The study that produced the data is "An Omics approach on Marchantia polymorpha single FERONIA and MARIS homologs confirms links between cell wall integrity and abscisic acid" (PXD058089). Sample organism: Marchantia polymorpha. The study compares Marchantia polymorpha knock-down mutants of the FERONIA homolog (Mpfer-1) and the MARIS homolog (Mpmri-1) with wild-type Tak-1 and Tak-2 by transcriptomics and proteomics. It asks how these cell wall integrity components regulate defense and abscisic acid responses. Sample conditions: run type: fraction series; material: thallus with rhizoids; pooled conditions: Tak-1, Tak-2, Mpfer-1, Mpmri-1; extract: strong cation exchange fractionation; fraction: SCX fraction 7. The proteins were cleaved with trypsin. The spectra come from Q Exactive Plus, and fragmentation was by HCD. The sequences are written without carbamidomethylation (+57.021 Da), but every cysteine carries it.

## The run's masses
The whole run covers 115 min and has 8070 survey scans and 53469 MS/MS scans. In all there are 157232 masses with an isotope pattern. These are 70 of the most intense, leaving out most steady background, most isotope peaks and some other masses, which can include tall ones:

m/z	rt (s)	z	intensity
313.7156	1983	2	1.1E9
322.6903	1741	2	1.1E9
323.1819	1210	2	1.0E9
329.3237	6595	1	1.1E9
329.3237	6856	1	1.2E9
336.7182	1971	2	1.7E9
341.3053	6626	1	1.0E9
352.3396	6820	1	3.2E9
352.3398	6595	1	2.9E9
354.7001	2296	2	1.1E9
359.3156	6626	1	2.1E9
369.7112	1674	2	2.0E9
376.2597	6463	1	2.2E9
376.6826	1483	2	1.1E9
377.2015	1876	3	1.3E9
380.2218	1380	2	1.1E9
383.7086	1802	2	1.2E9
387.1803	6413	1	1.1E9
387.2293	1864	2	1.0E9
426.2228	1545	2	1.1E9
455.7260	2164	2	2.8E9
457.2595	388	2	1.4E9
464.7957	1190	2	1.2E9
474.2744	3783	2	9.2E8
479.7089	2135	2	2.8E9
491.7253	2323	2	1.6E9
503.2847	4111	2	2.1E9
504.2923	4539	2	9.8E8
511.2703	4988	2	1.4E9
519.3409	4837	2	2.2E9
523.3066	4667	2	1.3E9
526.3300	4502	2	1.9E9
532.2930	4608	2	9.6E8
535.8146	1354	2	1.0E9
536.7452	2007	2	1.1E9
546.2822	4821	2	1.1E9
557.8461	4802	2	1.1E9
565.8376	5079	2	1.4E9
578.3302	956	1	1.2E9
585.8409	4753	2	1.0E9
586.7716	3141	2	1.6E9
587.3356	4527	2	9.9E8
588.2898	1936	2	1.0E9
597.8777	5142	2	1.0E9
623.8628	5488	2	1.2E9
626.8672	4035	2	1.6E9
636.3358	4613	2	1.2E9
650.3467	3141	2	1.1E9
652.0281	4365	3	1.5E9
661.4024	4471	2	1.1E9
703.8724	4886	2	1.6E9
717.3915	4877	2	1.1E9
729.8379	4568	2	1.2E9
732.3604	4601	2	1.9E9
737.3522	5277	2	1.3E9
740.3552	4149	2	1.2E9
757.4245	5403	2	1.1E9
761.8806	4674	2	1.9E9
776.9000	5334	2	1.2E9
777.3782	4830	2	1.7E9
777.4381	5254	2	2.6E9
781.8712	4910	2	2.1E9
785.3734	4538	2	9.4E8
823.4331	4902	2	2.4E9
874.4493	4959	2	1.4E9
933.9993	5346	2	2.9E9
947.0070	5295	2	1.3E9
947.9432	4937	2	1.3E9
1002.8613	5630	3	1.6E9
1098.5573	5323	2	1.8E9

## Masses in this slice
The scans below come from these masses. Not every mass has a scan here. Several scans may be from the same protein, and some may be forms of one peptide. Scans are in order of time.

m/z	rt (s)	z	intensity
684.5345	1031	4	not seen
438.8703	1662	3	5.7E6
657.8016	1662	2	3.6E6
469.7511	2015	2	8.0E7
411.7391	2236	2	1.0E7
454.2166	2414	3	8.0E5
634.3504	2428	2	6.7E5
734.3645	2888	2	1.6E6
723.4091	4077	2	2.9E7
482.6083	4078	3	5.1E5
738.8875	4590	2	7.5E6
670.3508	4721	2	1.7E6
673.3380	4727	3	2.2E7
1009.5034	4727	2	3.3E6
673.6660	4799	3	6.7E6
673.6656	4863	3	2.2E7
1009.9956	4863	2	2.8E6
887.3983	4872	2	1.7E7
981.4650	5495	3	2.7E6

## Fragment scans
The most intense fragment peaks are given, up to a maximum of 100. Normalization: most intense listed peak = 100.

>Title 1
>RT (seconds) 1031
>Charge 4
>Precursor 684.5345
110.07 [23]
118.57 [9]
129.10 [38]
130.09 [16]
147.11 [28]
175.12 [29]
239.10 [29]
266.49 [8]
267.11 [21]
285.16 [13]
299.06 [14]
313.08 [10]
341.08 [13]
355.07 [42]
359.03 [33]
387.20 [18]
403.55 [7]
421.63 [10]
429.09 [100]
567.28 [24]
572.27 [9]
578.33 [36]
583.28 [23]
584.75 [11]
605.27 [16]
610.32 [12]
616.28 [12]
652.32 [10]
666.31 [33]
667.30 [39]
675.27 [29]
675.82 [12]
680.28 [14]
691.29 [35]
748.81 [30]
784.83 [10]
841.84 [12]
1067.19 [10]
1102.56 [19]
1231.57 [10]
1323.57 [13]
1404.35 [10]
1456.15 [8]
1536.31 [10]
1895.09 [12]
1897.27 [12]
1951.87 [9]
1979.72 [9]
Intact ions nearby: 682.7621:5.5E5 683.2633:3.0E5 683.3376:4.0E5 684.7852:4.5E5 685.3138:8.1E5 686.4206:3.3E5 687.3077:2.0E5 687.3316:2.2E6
Putative peptide: VDKEHGNSADDADGDAEQNDHQPDR
Probability correct: 0.90
Fragment annotation:
mz,ion
110.07,imm(H)
175.12,y1
387.20,y3
584.75,b11 2+
605.27,y10 2+
652.32,y5
680.28,prec-NH3 4+
691.29,y12 2+
748.81,y13 2+
841.84,y15 2+

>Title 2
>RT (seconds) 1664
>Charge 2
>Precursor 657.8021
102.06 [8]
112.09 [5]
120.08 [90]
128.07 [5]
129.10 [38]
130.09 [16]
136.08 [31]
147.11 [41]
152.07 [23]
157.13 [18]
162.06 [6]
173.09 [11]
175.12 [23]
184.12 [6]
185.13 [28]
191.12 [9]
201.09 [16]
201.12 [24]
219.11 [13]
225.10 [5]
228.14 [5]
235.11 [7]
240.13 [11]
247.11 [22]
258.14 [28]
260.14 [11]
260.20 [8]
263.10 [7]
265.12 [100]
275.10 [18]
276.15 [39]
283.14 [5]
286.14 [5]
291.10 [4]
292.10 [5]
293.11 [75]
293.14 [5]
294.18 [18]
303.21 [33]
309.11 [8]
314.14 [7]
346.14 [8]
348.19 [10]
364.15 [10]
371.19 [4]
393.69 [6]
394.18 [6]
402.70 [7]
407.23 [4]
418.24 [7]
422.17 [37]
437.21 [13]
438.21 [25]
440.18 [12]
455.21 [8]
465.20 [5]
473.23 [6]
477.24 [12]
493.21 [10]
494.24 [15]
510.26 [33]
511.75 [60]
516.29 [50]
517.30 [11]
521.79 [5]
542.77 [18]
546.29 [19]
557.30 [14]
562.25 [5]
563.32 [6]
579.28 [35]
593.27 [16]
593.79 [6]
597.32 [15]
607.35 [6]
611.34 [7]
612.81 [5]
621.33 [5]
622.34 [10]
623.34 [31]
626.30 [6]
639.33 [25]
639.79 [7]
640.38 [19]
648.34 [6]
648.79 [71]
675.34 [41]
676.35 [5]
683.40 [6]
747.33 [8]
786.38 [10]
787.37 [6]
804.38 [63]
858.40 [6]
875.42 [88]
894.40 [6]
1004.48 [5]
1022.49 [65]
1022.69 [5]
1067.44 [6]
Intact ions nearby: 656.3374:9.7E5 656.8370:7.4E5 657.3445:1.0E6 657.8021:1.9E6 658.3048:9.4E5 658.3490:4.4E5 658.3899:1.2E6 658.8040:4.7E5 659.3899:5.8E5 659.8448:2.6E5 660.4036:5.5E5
Putative peptide: EYFAEEQDRK
Probability correct: 0.99
Fragment annotation:
mz,ion
102.06,a1
112.09,imm(R-NH3)
120.08,imm(F)
129.10,y1-H2O
130.09,y1-NH3
136.08,imm(Y)
147.11,y1
173.09,int(AE-CO)
191.12,int(FA-CO)
201.09,int(AE)
219.11,int(FA)
265.12,a2
275.10,b2-H2O
293.11,b2
303.21,y2
393.69,y6-H2O 2+
394.18,y6-NH3 2+
402.70,y6 2+
418.24,y3
422.17,b3-H2O
438.21,y7 2+
440.18,b3
493.21,b4-H2O
511.75,y8 2+
546.29,y4
648.79,prec-H2O 2+
675.34,y5
786.38,y6-H2O
804.38,y6
875.42,y7
1004.48,y8-H2O
1022.49,y8

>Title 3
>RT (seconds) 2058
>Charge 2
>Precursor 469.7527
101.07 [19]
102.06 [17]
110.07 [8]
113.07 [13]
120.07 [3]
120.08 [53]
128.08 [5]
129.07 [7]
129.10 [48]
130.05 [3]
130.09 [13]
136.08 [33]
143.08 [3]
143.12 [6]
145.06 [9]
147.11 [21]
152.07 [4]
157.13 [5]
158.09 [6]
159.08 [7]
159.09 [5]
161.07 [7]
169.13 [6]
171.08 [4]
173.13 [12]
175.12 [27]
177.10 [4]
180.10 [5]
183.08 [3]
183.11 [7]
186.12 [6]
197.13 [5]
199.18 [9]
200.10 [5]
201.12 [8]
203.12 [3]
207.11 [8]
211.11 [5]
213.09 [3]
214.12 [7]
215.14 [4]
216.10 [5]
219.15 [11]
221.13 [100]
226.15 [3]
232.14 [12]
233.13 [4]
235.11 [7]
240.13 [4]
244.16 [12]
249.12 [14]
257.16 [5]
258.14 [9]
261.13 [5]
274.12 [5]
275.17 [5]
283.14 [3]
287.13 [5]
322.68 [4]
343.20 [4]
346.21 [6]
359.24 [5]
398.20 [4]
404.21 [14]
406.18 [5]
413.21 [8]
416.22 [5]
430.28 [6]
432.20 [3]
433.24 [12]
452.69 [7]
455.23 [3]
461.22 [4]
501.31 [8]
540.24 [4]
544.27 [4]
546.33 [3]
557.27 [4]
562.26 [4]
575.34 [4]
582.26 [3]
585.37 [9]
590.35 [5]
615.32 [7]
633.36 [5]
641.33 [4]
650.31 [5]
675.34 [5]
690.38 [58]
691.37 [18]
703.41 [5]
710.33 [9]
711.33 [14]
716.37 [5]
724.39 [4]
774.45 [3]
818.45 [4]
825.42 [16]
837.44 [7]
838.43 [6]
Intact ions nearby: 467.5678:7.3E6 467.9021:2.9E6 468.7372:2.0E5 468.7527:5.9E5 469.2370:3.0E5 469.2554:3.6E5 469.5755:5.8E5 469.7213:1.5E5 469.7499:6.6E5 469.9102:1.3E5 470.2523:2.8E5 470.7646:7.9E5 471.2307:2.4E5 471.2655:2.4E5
Putative peptide: TFGSLSAQK
Probability correct: 0.99
Fragment annotation:
mz,ion
101.07,imm(Q)
120.08,imm(F)
129.10,y1-H2O
130.09,y1-NH3
147.11,y1
221.13,a2
249.12,b2
257.16,y2-H2O
258.14,y2-NH3
275.17,y2
287.13,int(SAQ)
346.21,y3
416.22,y4-NH3
433.24,y4
546.33,y5
633.36,y6
690.38,y7

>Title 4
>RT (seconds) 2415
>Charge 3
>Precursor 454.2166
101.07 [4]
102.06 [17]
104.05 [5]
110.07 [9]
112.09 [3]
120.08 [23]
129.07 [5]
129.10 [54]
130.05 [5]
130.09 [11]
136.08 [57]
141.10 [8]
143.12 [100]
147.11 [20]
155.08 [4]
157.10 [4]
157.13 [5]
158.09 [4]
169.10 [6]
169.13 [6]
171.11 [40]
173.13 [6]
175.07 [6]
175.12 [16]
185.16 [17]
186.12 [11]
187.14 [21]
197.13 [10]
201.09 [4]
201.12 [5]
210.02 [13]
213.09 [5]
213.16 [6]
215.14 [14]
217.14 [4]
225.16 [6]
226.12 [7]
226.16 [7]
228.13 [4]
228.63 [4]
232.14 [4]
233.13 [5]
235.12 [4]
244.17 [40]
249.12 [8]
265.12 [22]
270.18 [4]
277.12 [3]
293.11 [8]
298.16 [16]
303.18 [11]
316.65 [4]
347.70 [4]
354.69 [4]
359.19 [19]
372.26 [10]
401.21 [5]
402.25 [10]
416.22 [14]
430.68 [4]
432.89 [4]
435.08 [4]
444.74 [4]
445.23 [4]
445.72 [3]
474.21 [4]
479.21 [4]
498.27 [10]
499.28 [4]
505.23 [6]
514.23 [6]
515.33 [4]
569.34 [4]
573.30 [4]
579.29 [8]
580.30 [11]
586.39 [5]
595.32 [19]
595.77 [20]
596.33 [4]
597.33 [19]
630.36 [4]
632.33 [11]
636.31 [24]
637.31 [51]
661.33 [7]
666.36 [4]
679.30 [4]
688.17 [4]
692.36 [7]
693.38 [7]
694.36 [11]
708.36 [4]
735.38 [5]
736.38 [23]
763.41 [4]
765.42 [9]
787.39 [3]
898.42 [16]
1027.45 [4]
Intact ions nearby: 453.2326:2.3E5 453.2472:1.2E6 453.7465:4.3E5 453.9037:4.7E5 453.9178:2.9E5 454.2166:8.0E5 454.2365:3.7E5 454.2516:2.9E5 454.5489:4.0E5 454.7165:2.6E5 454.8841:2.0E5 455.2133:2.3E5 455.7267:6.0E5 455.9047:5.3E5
Putative peptide: no peptide assigned

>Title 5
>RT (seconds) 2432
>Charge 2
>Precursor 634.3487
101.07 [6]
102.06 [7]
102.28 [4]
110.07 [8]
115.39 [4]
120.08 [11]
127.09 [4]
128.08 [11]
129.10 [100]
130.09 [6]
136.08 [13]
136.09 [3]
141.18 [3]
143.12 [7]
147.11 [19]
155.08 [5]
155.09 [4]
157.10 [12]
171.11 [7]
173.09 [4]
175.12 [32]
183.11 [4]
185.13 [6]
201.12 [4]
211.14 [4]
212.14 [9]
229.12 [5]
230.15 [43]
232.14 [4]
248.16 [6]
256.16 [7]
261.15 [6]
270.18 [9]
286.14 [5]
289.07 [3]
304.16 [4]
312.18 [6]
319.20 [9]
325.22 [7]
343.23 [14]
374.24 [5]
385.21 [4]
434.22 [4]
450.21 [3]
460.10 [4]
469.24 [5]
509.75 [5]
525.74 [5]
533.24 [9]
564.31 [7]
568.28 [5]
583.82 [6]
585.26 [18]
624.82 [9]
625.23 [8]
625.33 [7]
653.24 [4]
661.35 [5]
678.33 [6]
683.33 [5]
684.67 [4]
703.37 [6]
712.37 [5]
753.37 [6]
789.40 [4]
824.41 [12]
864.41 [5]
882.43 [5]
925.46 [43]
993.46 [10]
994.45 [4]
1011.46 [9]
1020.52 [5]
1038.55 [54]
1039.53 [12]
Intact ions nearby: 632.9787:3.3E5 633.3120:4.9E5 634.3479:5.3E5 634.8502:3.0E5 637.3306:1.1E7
Putative peptide: TKITYNLDATK
Probability correct: 0.99
Fragment annotation:
mz,ion
129.10,y1-H2O
130.09,y1-NH3
136.08,imm(Y)
147.11,y1
212.14,b2-H2O
230.15,b2
248.16,y2
319.20,y3
325.22,b3-H2O
343.23,b3
434.22,y4
583.82,y10 2+
661.35,y6
703.37,b6-H2O
824.41,y7
925.46,y8
1020.52,b9
1038.55,y9

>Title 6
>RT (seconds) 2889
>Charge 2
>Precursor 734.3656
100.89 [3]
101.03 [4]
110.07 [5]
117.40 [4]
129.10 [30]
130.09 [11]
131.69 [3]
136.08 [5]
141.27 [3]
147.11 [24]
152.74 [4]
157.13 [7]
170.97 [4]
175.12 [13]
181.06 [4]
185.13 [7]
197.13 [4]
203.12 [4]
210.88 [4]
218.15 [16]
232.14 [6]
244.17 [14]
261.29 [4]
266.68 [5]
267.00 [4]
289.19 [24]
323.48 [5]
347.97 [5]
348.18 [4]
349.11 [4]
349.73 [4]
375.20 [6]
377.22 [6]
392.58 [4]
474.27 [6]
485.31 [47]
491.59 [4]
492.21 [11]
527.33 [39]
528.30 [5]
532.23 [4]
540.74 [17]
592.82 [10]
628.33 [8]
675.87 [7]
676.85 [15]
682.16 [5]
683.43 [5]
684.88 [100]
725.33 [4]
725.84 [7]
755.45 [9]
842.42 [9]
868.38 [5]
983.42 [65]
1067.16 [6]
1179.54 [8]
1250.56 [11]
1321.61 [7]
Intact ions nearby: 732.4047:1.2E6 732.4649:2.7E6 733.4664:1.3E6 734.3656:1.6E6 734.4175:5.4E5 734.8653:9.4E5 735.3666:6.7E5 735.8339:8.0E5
Putative peptide: DRYYGVNDPVAAK
Probability correct: 0.99
Fragment annotation:
mz,ion
129.10,y1-H2O
130.09,y1-NH3
136.08,imm(Y)
147.11,y1
197.13,int(PV)
218.15,y2
289.19,y3
485.31,y5
492.21,b8 2+
532.23,b9-NH3 2+
540.74,b9 2+
676.85,y12 2+
725.84,prec-NH3 2+
868.38,b7
983.42,b8
1179.54,b10
1321.61,b12

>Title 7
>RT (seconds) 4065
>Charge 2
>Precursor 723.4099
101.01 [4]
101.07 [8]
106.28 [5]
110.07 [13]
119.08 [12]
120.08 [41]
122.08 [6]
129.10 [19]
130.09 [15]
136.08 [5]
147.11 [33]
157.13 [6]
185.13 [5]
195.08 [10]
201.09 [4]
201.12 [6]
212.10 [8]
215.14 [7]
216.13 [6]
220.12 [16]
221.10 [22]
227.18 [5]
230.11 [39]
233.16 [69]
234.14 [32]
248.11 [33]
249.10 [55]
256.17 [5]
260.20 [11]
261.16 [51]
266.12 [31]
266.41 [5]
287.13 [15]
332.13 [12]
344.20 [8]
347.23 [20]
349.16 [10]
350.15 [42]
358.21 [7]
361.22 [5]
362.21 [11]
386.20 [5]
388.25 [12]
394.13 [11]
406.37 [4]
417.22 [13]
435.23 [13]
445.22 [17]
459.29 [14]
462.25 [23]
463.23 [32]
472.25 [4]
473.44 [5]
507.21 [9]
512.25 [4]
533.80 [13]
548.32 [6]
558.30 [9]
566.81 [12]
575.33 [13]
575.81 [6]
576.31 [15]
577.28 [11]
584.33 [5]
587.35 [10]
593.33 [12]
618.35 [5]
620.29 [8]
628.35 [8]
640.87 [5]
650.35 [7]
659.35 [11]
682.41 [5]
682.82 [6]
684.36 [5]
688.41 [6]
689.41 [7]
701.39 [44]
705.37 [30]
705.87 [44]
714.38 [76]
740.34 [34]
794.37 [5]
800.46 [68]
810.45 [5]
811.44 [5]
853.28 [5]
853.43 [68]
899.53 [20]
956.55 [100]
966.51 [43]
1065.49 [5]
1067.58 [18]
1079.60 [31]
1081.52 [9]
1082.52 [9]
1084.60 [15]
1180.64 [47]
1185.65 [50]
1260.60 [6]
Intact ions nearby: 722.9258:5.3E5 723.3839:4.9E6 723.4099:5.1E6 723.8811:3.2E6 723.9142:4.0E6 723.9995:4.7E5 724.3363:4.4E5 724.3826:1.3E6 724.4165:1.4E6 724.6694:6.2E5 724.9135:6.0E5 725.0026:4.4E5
Putative peptide: FLTQGVVNQAQLK
Probability correct: 0.99
Fragment annotation:
mz,ion
101.07,imm(Q)
120.08,imm(F)
129.10,y1-H2O
130.09,y1-NH3
147.11,y1
233.16,a2
256.17,int(GVV)
260.20,y2
261.16,b2
287.13,int(TQG)
344.20,b3-H2O
362.21,b3
386.20,int(TQGV)
388.25,y3
459.29,y4
472.25,b4-H2O
584.33,y11-H2O 2+
587.35,y5
593.33,y11 2+
628.35,b6-H2O
640.87,y12-H2O 2+
684.36,y6-NH3
701.39,y6
800.46,y7
899.53,y8
956.55,y9
1067.58,y10-NH3
1084.60,y10
1185.65,y11
Likely interfering peptide: QHTLIIYDDLSK (2+), giving y2 234.14, b2 266.12, y3 347.23, y4 462.25, y5 577.28, y6 740.34, y7 853.43, y8 966.51, y9 1079.60, y10 1180.64

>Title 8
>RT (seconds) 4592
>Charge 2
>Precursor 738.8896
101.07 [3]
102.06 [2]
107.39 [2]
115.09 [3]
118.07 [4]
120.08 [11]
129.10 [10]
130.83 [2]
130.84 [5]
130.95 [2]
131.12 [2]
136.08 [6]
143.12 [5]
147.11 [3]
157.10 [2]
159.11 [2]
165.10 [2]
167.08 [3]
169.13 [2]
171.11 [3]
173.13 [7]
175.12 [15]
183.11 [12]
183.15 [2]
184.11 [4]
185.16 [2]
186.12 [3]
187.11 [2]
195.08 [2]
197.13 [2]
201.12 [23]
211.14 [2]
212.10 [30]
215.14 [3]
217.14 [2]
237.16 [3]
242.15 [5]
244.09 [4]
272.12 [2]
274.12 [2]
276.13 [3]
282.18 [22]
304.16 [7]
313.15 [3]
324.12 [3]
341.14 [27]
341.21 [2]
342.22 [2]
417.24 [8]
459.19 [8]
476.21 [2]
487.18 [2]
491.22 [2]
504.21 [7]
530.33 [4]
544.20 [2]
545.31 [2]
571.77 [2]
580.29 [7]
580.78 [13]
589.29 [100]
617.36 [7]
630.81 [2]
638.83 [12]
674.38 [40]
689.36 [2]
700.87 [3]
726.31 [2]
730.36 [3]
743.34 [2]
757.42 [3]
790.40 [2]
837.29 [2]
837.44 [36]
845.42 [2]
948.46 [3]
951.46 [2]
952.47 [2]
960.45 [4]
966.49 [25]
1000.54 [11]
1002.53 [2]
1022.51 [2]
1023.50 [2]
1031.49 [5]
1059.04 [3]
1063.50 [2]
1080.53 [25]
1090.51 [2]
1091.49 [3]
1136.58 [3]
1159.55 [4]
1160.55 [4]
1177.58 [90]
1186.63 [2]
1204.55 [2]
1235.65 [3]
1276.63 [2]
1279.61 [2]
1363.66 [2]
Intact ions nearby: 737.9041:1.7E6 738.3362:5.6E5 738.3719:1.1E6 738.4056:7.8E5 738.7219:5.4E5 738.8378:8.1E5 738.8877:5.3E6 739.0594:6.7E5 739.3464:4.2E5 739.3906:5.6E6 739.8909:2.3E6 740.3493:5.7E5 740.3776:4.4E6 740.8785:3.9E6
Putative peptide: LSVPNEYGSIIER
Probability correct: 0.99
Fragment annotation:
mz,ion
102.06,imm(E)
136.08,imm(Y)
159.11,int(SV-CO)
169.13,int(VP-CO)
173.13,a2
175.12,y1
183.11,b2-H2O
184.11,int(PN-CO)
187.11,int(SV)
197.13,int(VP)
201.12,b2
212.10,int(PN)
244.09,int(NE)
282.18,b3-H2O
304.16,y2
341.14,int(PNE)
417.24,y3
504.21,int(PNEY)
530.33,y4
580.29,y10-H2O 2+
580.78,y10-NH3 2+
589.29,y10 2+
617.36,y5
638.83,y11 2+
674.38,y6
837.44,y7
966.49,y8
1063.50,y9-NH3
1080.53,y9
1160.55,y10-NH3
1177.58,y10

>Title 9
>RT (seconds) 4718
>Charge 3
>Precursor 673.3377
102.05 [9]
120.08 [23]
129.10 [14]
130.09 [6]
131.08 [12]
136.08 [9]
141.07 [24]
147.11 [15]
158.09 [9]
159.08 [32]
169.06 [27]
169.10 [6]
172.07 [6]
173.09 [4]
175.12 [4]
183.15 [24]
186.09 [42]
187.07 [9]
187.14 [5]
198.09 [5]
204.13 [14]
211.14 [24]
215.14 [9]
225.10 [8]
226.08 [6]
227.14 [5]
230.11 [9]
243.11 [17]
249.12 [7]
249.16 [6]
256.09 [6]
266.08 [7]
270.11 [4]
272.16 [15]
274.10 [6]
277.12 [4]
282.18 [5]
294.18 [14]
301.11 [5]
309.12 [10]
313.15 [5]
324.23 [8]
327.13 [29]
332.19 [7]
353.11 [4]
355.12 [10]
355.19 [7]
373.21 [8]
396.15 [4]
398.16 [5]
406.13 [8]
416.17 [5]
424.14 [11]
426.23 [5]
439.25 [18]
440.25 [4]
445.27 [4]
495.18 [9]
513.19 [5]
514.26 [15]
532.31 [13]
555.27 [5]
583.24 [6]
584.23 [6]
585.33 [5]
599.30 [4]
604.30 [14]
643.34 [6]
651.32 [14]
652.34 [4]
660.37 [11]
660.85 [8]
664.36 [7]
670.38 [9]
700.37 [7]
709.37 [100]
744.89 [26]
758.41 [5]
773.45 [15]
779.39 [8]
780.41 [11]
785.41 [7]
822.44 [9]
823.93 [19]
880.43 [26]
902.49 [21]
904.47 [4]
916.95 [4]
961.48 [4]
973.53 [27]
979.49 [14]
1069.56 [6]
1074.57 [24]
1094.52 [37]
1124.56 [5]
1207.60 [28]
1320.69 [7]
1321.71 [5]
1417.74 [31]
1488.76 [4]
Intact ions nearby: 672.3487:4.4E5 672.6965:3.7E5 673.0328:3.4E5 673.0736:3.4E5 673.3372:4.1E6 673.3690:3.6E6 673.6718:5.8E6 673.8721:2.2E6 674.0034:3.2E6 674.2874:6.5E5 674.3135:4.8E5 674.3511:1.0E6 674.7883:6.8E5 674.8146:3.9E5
Putative peptide: ANGESAAPLLDVTQHGYFK
Probability correct: 0.99
Fragment annotation:
mz,ion
102.05,imm(E)
120.08,imm(F)
129.10,y1-H2O
130.09,y1-NH3
131.08,int(SA-CO)
136.08,imm(Y)
141.07,int(SA-H2O)
147.11,y1
158.09,a2
159.08,int(SA)
169.06,b2-NH3
169.10,int(AP)
172.07,int(NG)
183.15,int(PL-CO)
186.09,b2
187.07,int(GE)
211.14,int(PL)
225.10,b3-H2O
226.08,b3-NH3
230.11,int(TQ)
243.11,b3
249.12,y4-NH3 2+
256.09,int(GES-H2O)
274.10,int(GES)
282.18,int(APL)
294.18,y2
301.11,int(NGE)
324.23,int(PLL)
355.12,b4-NH3
439.25,int(PLLD)
513.19,b6-NH3
514.26,y4
583.24,b7-H2O
584.23,b7-NH3
604.30,y10 2+
651.32,y5
652.34,y11-NH3 2+
660.85,y11 2+
700.37,y12-H2O 2+
709.37,y12 2+
744.89,y13 2+
779.39,y6
780.41,y14 2+
823.93,y15 2+
880.43,y7
961.48,y8-H2O
979.49,y8
1094.52,y9
1207.60,y10
1320.69,y11
1417.74,y12

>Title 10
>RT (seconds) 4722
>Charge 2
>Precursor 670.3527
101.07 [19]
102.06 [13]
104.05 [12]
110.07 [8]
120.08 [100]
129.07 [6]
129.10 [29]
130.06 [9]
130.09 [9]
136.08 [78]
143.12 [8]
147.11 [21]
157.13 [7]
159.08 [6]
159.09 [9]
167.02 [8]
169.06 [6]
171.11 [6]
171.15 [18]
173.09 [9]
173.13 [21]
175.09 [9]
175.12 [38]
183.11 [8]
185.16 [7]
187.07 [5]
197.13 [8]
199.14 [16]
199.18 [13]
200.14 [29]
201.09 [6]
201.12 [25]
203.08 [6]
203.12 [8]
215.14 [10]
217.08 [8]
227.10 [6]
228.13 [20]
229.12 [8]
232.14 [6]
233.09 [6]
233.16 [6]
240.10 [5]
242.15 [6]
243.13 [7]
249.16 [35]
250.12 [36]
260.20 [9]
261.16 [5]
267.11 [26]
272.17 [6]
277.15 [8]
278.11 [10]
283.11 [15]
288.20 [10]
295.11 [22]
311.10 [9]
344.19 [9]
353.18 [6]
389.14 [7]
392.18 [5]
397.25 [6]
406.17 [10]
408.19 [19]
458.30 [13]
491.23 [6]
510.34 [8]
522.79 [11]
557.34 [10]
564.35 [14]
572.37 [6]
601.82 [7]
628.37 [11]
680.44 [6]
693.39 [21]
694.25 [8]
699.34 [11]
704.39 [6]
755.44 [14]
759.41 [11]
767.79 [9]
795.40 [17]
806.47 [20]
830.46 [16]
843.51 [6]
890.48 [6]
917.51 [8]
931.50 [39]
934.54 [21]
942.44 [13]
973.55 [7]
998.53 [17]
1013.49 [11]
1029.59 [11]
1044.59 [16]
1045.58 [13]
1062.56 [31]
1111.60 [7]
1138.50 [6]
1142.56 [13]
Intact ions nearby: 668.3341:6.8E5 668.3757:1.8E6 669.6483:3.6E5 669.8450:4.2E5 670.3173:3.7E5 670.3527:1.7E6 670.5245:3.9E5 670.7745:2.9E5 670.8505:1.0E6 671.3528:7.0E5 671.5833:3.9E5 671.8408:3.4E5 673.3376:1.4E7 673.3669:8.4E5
Putative peptide: NYQQIEYLIR
Probability correct: 0.99
Fragment annotation:
mz,ion
101.07,imm(Q)
102.06,imm(E)
136.08,imm(Y)
175.12,y1
250.12,a2
278.11,b2
288.20,y2
389.14,b3-NH3
406.17,b3
522.79,y8-H2O 2+
564.35,y4
693.39,y5
806.47,y6
917.51,y7-NH3
934.54,y7
1044.59,y8-H2O
1045.58,y8-NH3

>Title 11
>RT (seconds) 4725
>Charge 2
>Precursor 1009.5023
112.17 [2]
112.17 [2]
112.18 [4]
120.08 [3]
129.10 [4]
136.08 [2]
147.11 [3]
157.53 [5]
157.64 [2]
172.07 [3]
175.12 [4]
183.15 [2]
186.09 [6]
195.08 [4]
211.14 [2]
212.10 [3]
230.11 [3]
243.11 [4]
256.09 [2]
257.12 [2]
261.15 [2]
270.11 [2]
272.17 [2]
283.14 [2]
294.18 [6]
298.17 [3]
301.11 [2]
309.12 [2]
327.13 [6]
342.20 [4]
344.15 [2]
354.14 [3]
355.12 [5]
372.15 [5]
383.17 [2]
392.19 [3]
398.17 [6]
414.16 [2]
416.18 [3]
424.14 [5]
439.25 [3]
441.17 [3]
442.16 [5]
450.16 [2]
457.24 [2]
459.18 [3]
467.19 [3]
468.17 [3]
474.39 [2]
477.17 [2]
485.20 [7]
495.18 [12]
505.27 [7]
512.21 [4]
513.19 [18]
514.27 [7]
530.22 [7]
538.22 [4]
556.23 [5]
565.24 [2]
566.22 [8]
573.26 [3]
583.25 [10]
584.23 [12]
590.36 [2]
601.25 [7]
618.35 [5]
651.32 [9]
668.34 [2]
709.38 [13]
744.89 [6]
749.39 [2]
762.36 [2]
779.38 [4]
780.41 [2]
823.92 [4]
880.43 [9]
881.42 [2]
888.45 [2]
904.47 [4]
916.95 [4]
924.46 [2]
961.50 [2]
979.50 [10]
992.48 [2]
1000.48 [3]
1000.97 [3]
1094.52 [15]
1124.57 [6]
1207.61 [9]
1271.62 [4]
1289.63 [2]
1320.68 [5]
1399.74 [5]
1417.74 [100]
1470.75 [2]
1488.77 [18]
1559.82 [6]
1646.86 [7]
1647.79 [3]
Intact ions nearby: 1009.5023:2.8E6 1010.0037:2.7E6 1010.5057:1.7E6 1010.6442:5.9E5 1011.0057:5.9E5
The same neutral mass as scan 9, at another charge and at about the same time. Shared peaks include that scan's y9, y10, y11, y12, y12 2+, y13 2+, y14 2+ and y15 2+.
Putative peptide: ANGESAAPLLDVTQHGYFK
Probability correct: 0.99
Fragment annotation:
mz,ion
120.08,imm(F)
129.10,y1-H2O
136.08,imm(Y)
147.11,y1
172.07,int(NG)
183.15,int(PL-CO)
186.09,b2
211.14,int(PL)
212.10,int(TQ-H2O)
230.11,int(TQ)
243.11,b3
294.18,y2
301.11,int(NGE)
342.20,int(LLD)
344.15,a4
354.14,b4-H2O
355.12,b4-NH3
372.15,b4
439.25,int(PLLD)
441.17,b5-H2O
442.16,b5-NH3
457.24,y3
459.18,b5
512.21,b6-H2O
513.19,b6-NH3
514.27,y4
530.22,b6
573.26,a7
583.25,b7-H2O
584.23,b7-NH3
601.25,b7
651.32,y5
709.38,y12 2+
744.89,y13 2+
762.36,y6-NH3
779.38,y6
780.41,y14 2+
823.92,y15 2+
880.43,y7
888.45,y16 2+
916.95,y17 2+
924.46,b10
961.50,y8-H2O
979.50,y8
1000.48,prec-H2O 2+
1000.97,prec-NH3 2+
1094.52,y9
1207.61,y10
1320.68,y11
1399.74,y12-H2O
1417.74,y12
1470.75,y13-H2O
1488.77,y13
1559.82,y14
1646.86,y15

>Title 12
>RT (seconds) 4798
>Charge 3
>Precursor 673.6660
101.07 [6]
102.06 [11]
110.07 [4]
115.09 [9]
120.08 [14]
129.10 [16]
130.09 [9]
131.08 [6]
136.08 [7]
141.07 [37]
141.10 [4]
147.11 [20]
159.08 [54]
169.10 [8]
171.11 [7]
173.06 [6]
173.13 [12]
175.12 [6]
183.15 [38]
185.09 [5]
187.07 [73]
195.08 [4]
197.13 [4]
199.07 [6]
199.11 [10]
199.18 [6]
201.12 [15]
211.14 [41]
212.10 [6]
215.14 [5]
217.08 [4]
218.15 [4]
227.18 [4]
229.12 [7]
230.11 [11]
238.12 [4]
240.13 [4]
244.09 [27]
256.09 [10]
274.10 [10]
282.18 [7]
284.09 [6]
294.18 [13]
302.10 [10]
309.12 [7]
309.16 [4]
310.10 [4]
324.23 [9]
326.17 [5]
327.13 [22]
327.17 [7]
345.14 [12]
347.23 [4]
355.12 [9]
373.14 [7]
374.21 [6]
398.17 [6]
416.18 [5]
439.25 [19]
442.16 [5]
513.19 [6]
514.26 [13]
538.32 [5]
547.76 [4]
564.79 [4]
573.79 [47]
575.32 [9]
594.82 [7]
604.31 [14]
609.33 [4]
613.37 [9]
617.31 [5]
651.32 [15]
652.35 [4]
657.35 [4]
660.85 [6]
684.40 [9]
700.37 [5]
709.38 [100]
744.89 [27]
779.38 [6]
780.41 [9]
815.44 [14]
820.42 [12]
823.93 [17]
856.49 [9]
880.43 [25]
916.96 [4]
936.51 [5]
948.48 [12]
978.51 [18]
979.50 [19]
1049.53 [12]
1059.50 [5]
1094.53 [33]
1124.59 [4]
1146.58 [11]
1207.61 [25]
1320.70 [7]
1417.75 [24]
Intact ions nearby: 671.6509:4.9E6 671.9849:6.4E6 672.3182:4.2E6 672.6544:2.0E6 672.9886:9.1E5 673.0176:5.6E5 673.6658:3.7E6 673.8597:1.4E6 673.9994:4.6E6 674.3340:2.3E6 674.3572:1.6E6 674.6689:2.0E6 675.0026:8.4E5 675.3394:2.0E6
Compared with scan 9, the neutral mass is about 0.98 Da heavier. Shared peaks include scan 9's y10 2+, y11, y11 2+, y12, y12 2+, y13 2+, y14 2+ and y15 2+. Moved by the same mass: scan 9's b2 to 187.07, b3 to 244.09.
Putative peptide: AN[+0.9840]GESAAPLLDVTQHGYFK
Probability correct: 0.98
Fragment annotation:
mz,ion
101.07,imm(Q)
102.06,imm(E)
110.07,imm(H)
120.08,imm(F)
129.10,y1-H2O
130.09,y1-NH3
136.08,imm(Y)
141.10,int(AP-CO)
147.11,y1
159.08,a2
169.10,int(AP)
173.06,int(N[+0.9840]G)
173.13,int(VT-CO)
183.15,int(PL-CO)
187.07,b2
199.07,int(ES-H2O)
199.18,int(LL-CO)
201.12,int(VT)
211.14,int(PL)
212.10,int(TQ-H2O)
217.08,int(ES)
227.18,int(LL)
229.12,int(LD)
230.11,int(TQ)
240.13,int(AAP)
244.09,b3
256.09,int(GES-H2O)
274.10,int(GES)
282.18,int(APL)
284.09,int(N[+0.9840]GE-H2O)
294.18,y2
302.10,int(N[+0.9840]GE)
324.23,int(PLL)
327.17,int(SAAP)
345.14,a4
355.12,b4-H2O
373.14,b4
439.25,int(PLLD)
442.16,b5-H2O
513.19,b6-H2O
514.26,y4
538.32,int(PLLDV)
547.76,y9 2+
604.31,y10 2+
651.32,y5
660.85,y11 2+
700.37,y12-H2O 2+
709.38,y12 2+
744.89,y13 2+
779.38,y6
780.41,y14 2+
823.93,y15 2+
880.43,y7
916.96,y17 2+
979.50,y8
1094.53,y9
1207.61,y10
1320.70,y11
1417.75,y12

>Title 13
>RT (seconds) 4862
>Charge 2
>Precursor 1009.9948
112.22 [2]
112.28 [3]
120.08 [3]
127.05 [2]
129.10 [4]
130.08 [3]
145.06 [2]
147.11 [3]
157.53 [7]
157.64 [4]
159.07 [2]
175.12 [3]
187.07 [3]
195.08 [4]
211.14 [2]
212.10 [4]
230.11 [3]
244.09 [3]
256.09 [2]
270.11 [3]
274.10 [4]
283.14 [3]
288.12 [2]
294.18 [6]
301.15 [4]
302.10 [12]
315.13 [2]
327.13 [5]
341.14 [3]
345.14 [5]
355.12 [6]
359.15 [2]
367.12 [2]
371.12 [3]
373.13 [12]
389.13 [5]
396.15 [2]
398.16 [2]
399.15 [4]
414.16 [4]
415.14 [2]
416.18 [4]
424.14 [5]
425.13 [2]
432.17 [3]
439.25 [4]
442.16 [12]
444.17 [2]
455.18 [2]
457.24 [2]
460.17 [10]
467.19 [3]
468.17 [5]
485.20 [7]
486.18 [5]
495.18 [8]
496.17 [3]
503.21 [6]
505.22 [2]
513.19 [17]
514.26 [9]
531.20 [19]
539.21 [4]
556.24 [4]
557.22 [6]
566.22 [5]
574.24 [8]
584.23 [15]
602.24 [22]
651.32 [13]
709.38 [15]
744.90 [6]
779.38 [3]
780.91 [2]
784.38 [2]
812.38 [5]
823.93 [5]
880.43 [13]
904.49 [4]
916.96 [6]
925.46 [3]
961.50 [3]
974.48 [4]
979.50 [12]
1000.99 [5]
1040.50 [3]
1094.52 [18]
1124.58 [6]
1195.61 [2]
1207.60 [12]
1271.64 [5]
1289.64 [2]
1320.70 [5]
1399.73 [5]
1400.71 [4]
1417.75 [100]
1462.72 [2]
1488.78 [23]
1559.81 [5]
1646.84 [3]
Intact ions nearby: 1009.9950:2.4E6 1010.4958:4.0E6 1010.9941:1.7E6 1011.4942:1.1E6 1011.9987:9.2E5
Same neutral mass as scan 12, at another charge. The peaks in common include that scan's y9, y10, y11, y12, y12 2+, y13 2+, y15 2+ and y17 2+.
Putative peptide: AN[+0.9840]GESAAPLLDVTQHGYFK
Probability correct: 0.99
Fragment annotation:
mz,ion
120.08,imm(F)
129.10,y1-H2O
130.08,y1-NH3
147.11,y1
159.07,a2
187.07,b2
211.14,int(PL)
212.10,int(TQ-H2O)
230.11,int(TQ)
244.09,b3
270.11,int(ESA-H2O)
274.10,int(GES)
288.12,int(ESA)
294.18,y2
302.10,int(N[+0.9840]GE)
345.14,a4
355.12,b4-H2O
359.15,int(ESAA)
373.13,b4
389.13,int(N[+0.9840]GES)
432.17,a5
439.25,int(PLLD)
442.16,b5-H2O
457.24,y3
460.17,b5
503.21,a6
505.22,int(HGYF)
513.19,b6-H2O
514.26,y4
531.20,b6
574.24,a7
584.23,b7-H2O
602.24,b7
651.32,y5
709.38,y12 2+
744.90,y13 2+
779.38,y6
784.38,a9
812.38,b9
823.93,y15 2+
880.43,y7
916.96,y17 2+
925.46,b10
961.50,y8-H2O
974.48,y18 2+
979.50,y8
1000.99,prec-H2O 2+
1040.50,b11
1094.52,y9
1207.60,y10
1320.70,y11
1399.73,y12-H2O
1400.71,y12-NH3
1417.75,y12
1488.78,y13
1559.81,y14
1646.84,y15

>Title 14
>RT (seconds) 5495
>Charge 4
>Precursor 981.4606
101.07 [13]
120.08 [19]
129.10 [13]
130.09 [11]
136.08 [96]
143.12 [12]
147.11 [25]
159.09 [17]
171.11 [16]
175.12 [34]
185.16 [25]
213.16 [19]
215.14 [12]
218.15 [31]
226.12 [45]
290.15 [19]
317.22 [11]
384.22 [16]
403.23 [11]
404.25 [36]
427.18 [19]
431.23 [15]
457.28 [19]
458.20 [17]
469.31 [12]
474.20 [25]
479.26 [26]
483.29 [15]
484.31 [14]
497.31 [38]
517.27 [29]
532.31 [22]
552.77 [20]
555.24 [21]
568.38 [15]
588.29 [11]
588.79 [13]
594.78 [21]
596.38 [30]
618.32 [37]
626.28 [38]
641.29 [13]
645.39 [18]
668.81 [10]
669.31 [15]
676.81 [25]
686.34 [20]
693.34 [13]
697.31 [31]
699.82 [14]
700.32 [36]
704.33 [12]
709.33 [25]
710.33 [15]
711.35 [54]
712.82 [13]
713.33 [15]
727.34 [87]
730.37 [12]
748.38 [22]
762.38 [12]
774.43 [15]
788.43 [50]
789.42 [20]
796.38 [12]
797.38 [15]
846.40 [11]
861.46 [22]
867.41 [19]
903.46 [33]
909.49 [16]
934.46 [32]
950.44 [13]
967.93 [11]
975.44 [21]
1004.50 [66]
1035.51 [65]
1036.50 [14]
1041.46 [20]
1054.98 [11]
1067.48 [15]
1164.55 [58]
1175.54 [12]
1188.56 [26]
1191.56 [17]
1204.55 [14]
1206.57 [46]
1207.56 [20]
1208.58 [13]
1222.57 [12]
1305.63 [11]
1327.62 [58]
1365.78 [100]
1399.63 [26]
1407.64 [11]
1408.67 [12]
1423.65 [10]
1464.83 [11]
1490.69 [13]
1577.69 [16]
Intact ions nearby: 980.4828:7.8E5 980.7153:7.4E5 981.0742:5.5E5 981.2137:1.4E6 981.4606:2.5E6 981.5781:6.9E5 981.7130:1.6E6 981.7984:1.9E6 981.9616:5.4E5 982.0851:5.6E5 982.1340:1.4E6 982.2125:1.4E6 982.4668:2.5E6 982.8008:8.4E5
Putative peptide: HYFKDCKIVGSIDYIFGN[+0.9840]GQSYYETCELQSVAK with an M+2 precursor
Probability correct: 0.85
Fragment annotation:
mz,ion
101.07,imm(Q)
120.08,imm(F)
129.10,y1-H2O
130.09,y1-NH3
136.08,imm(Y)
147.11,y1
218.15,y2
317.22,y3
404.25,y4
532.31,y5
645.39,y6
774.43,y7
934.46,y8
967.93,y17 2+
1035.51,y9
1041.46,y18 2+
1164.55,y10
1207.56,y31 3+
1327.62,y11
1490.69,y12
1577.69,y13

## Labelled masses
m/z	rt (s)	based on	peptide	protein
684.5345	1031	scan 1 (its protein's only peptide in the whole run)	VDKEHGNSADDADGDAEQNDHQPDR	Kri1-like C-terminal domain-containing protein (A0A176VV26) (rests on one peptide)
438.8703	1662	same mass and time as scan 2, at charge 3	EYFAEEQDRK	Uncharacterized protein (A0A176WS95)
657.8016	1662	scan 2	EYFAEEQDRK	Uncharacterized protein (A0A176WS95)
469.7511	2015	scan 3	TFGSLSAQK	Pectinesterase (A0A176W094)
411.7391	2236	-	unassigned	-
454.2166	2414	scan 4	unassigned	-
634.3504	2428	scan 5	TKITYNLDATK	Pectinesterase (A0A176W094)
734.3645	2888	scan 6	DRYYGVNDPVAAK	Uncharacterized protein (A0A176WS95)
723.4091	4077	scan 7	FLTQGVVNQAQLK	Serine aminopeptidase S33 domain-containing protein (A0A176W3S4)
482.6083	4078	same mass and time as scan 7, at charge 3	FLTQGVVNQAQLK	Serine aminopeptidase S33 domain-containing protein (A0A176W3S4)
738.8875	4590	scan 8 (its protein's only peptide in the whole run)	LSVPNEYGSIIER	Peptidase M16 N-terminal domain-containing protein (A0AAF6AZX2) (rests on one peptide)
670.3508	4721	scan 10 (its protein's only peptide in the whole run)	NYQQIEYLIR	Complex 1 LYR protein domain-containing protein (A0AAF6B0W8) (rests on one peptide)
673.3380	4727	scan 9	ANGESAAPLLDVTQHGYFK	Large ribosomal subunit protein uL15/eL18 domain-containing protein (A0A176WUG8)
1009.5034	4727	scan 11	ANGESAAPLLDVTQHGYFK	Large ribosomal subunit protein uL15/eL18 domain-containing protein (A0A176WUG8)
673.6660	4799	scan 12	AN[+0.9840]GESAAPLLDVTQHGYFK	Large ribosomal subunit protein uL15/eL18 domain-containing protein (A0A176WUG8)
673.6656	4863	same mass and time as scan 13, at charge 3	AN[+0.9840]GESAAPLLDVTQHGYFK	Large ribosomal subunit protein uL15/eL18 domain-containing protein (A0A176WUG8)
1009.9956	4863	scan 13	AN[+0.9840]GESAAPLLDVTQHGYFK	Large ribosomal subunit protein uL15/eL18 domain-containing protein (A0A176WUG8)
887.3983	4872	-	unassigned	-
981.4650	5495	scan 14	HYFKDCKIVGSIDYIFGN[+0.9840]GQSYYETCELQSVAK with an M+2 precursor	Pectinesterase (A0A176W094)

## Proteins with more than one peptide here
- Scans 2 and 6: 2 peptides of Uncharacterized protein (AXG93_4461s1470, A0A176WS95). These scans cover residues 214-223 and 294-306 of its 570 residues.
- Scans 3, 5 and 14: 3 peptides of Pectinesterase (AXG93_812s1110, A0A176W094). These scans cover residues 142-152 and 223-264 of its 366 residues.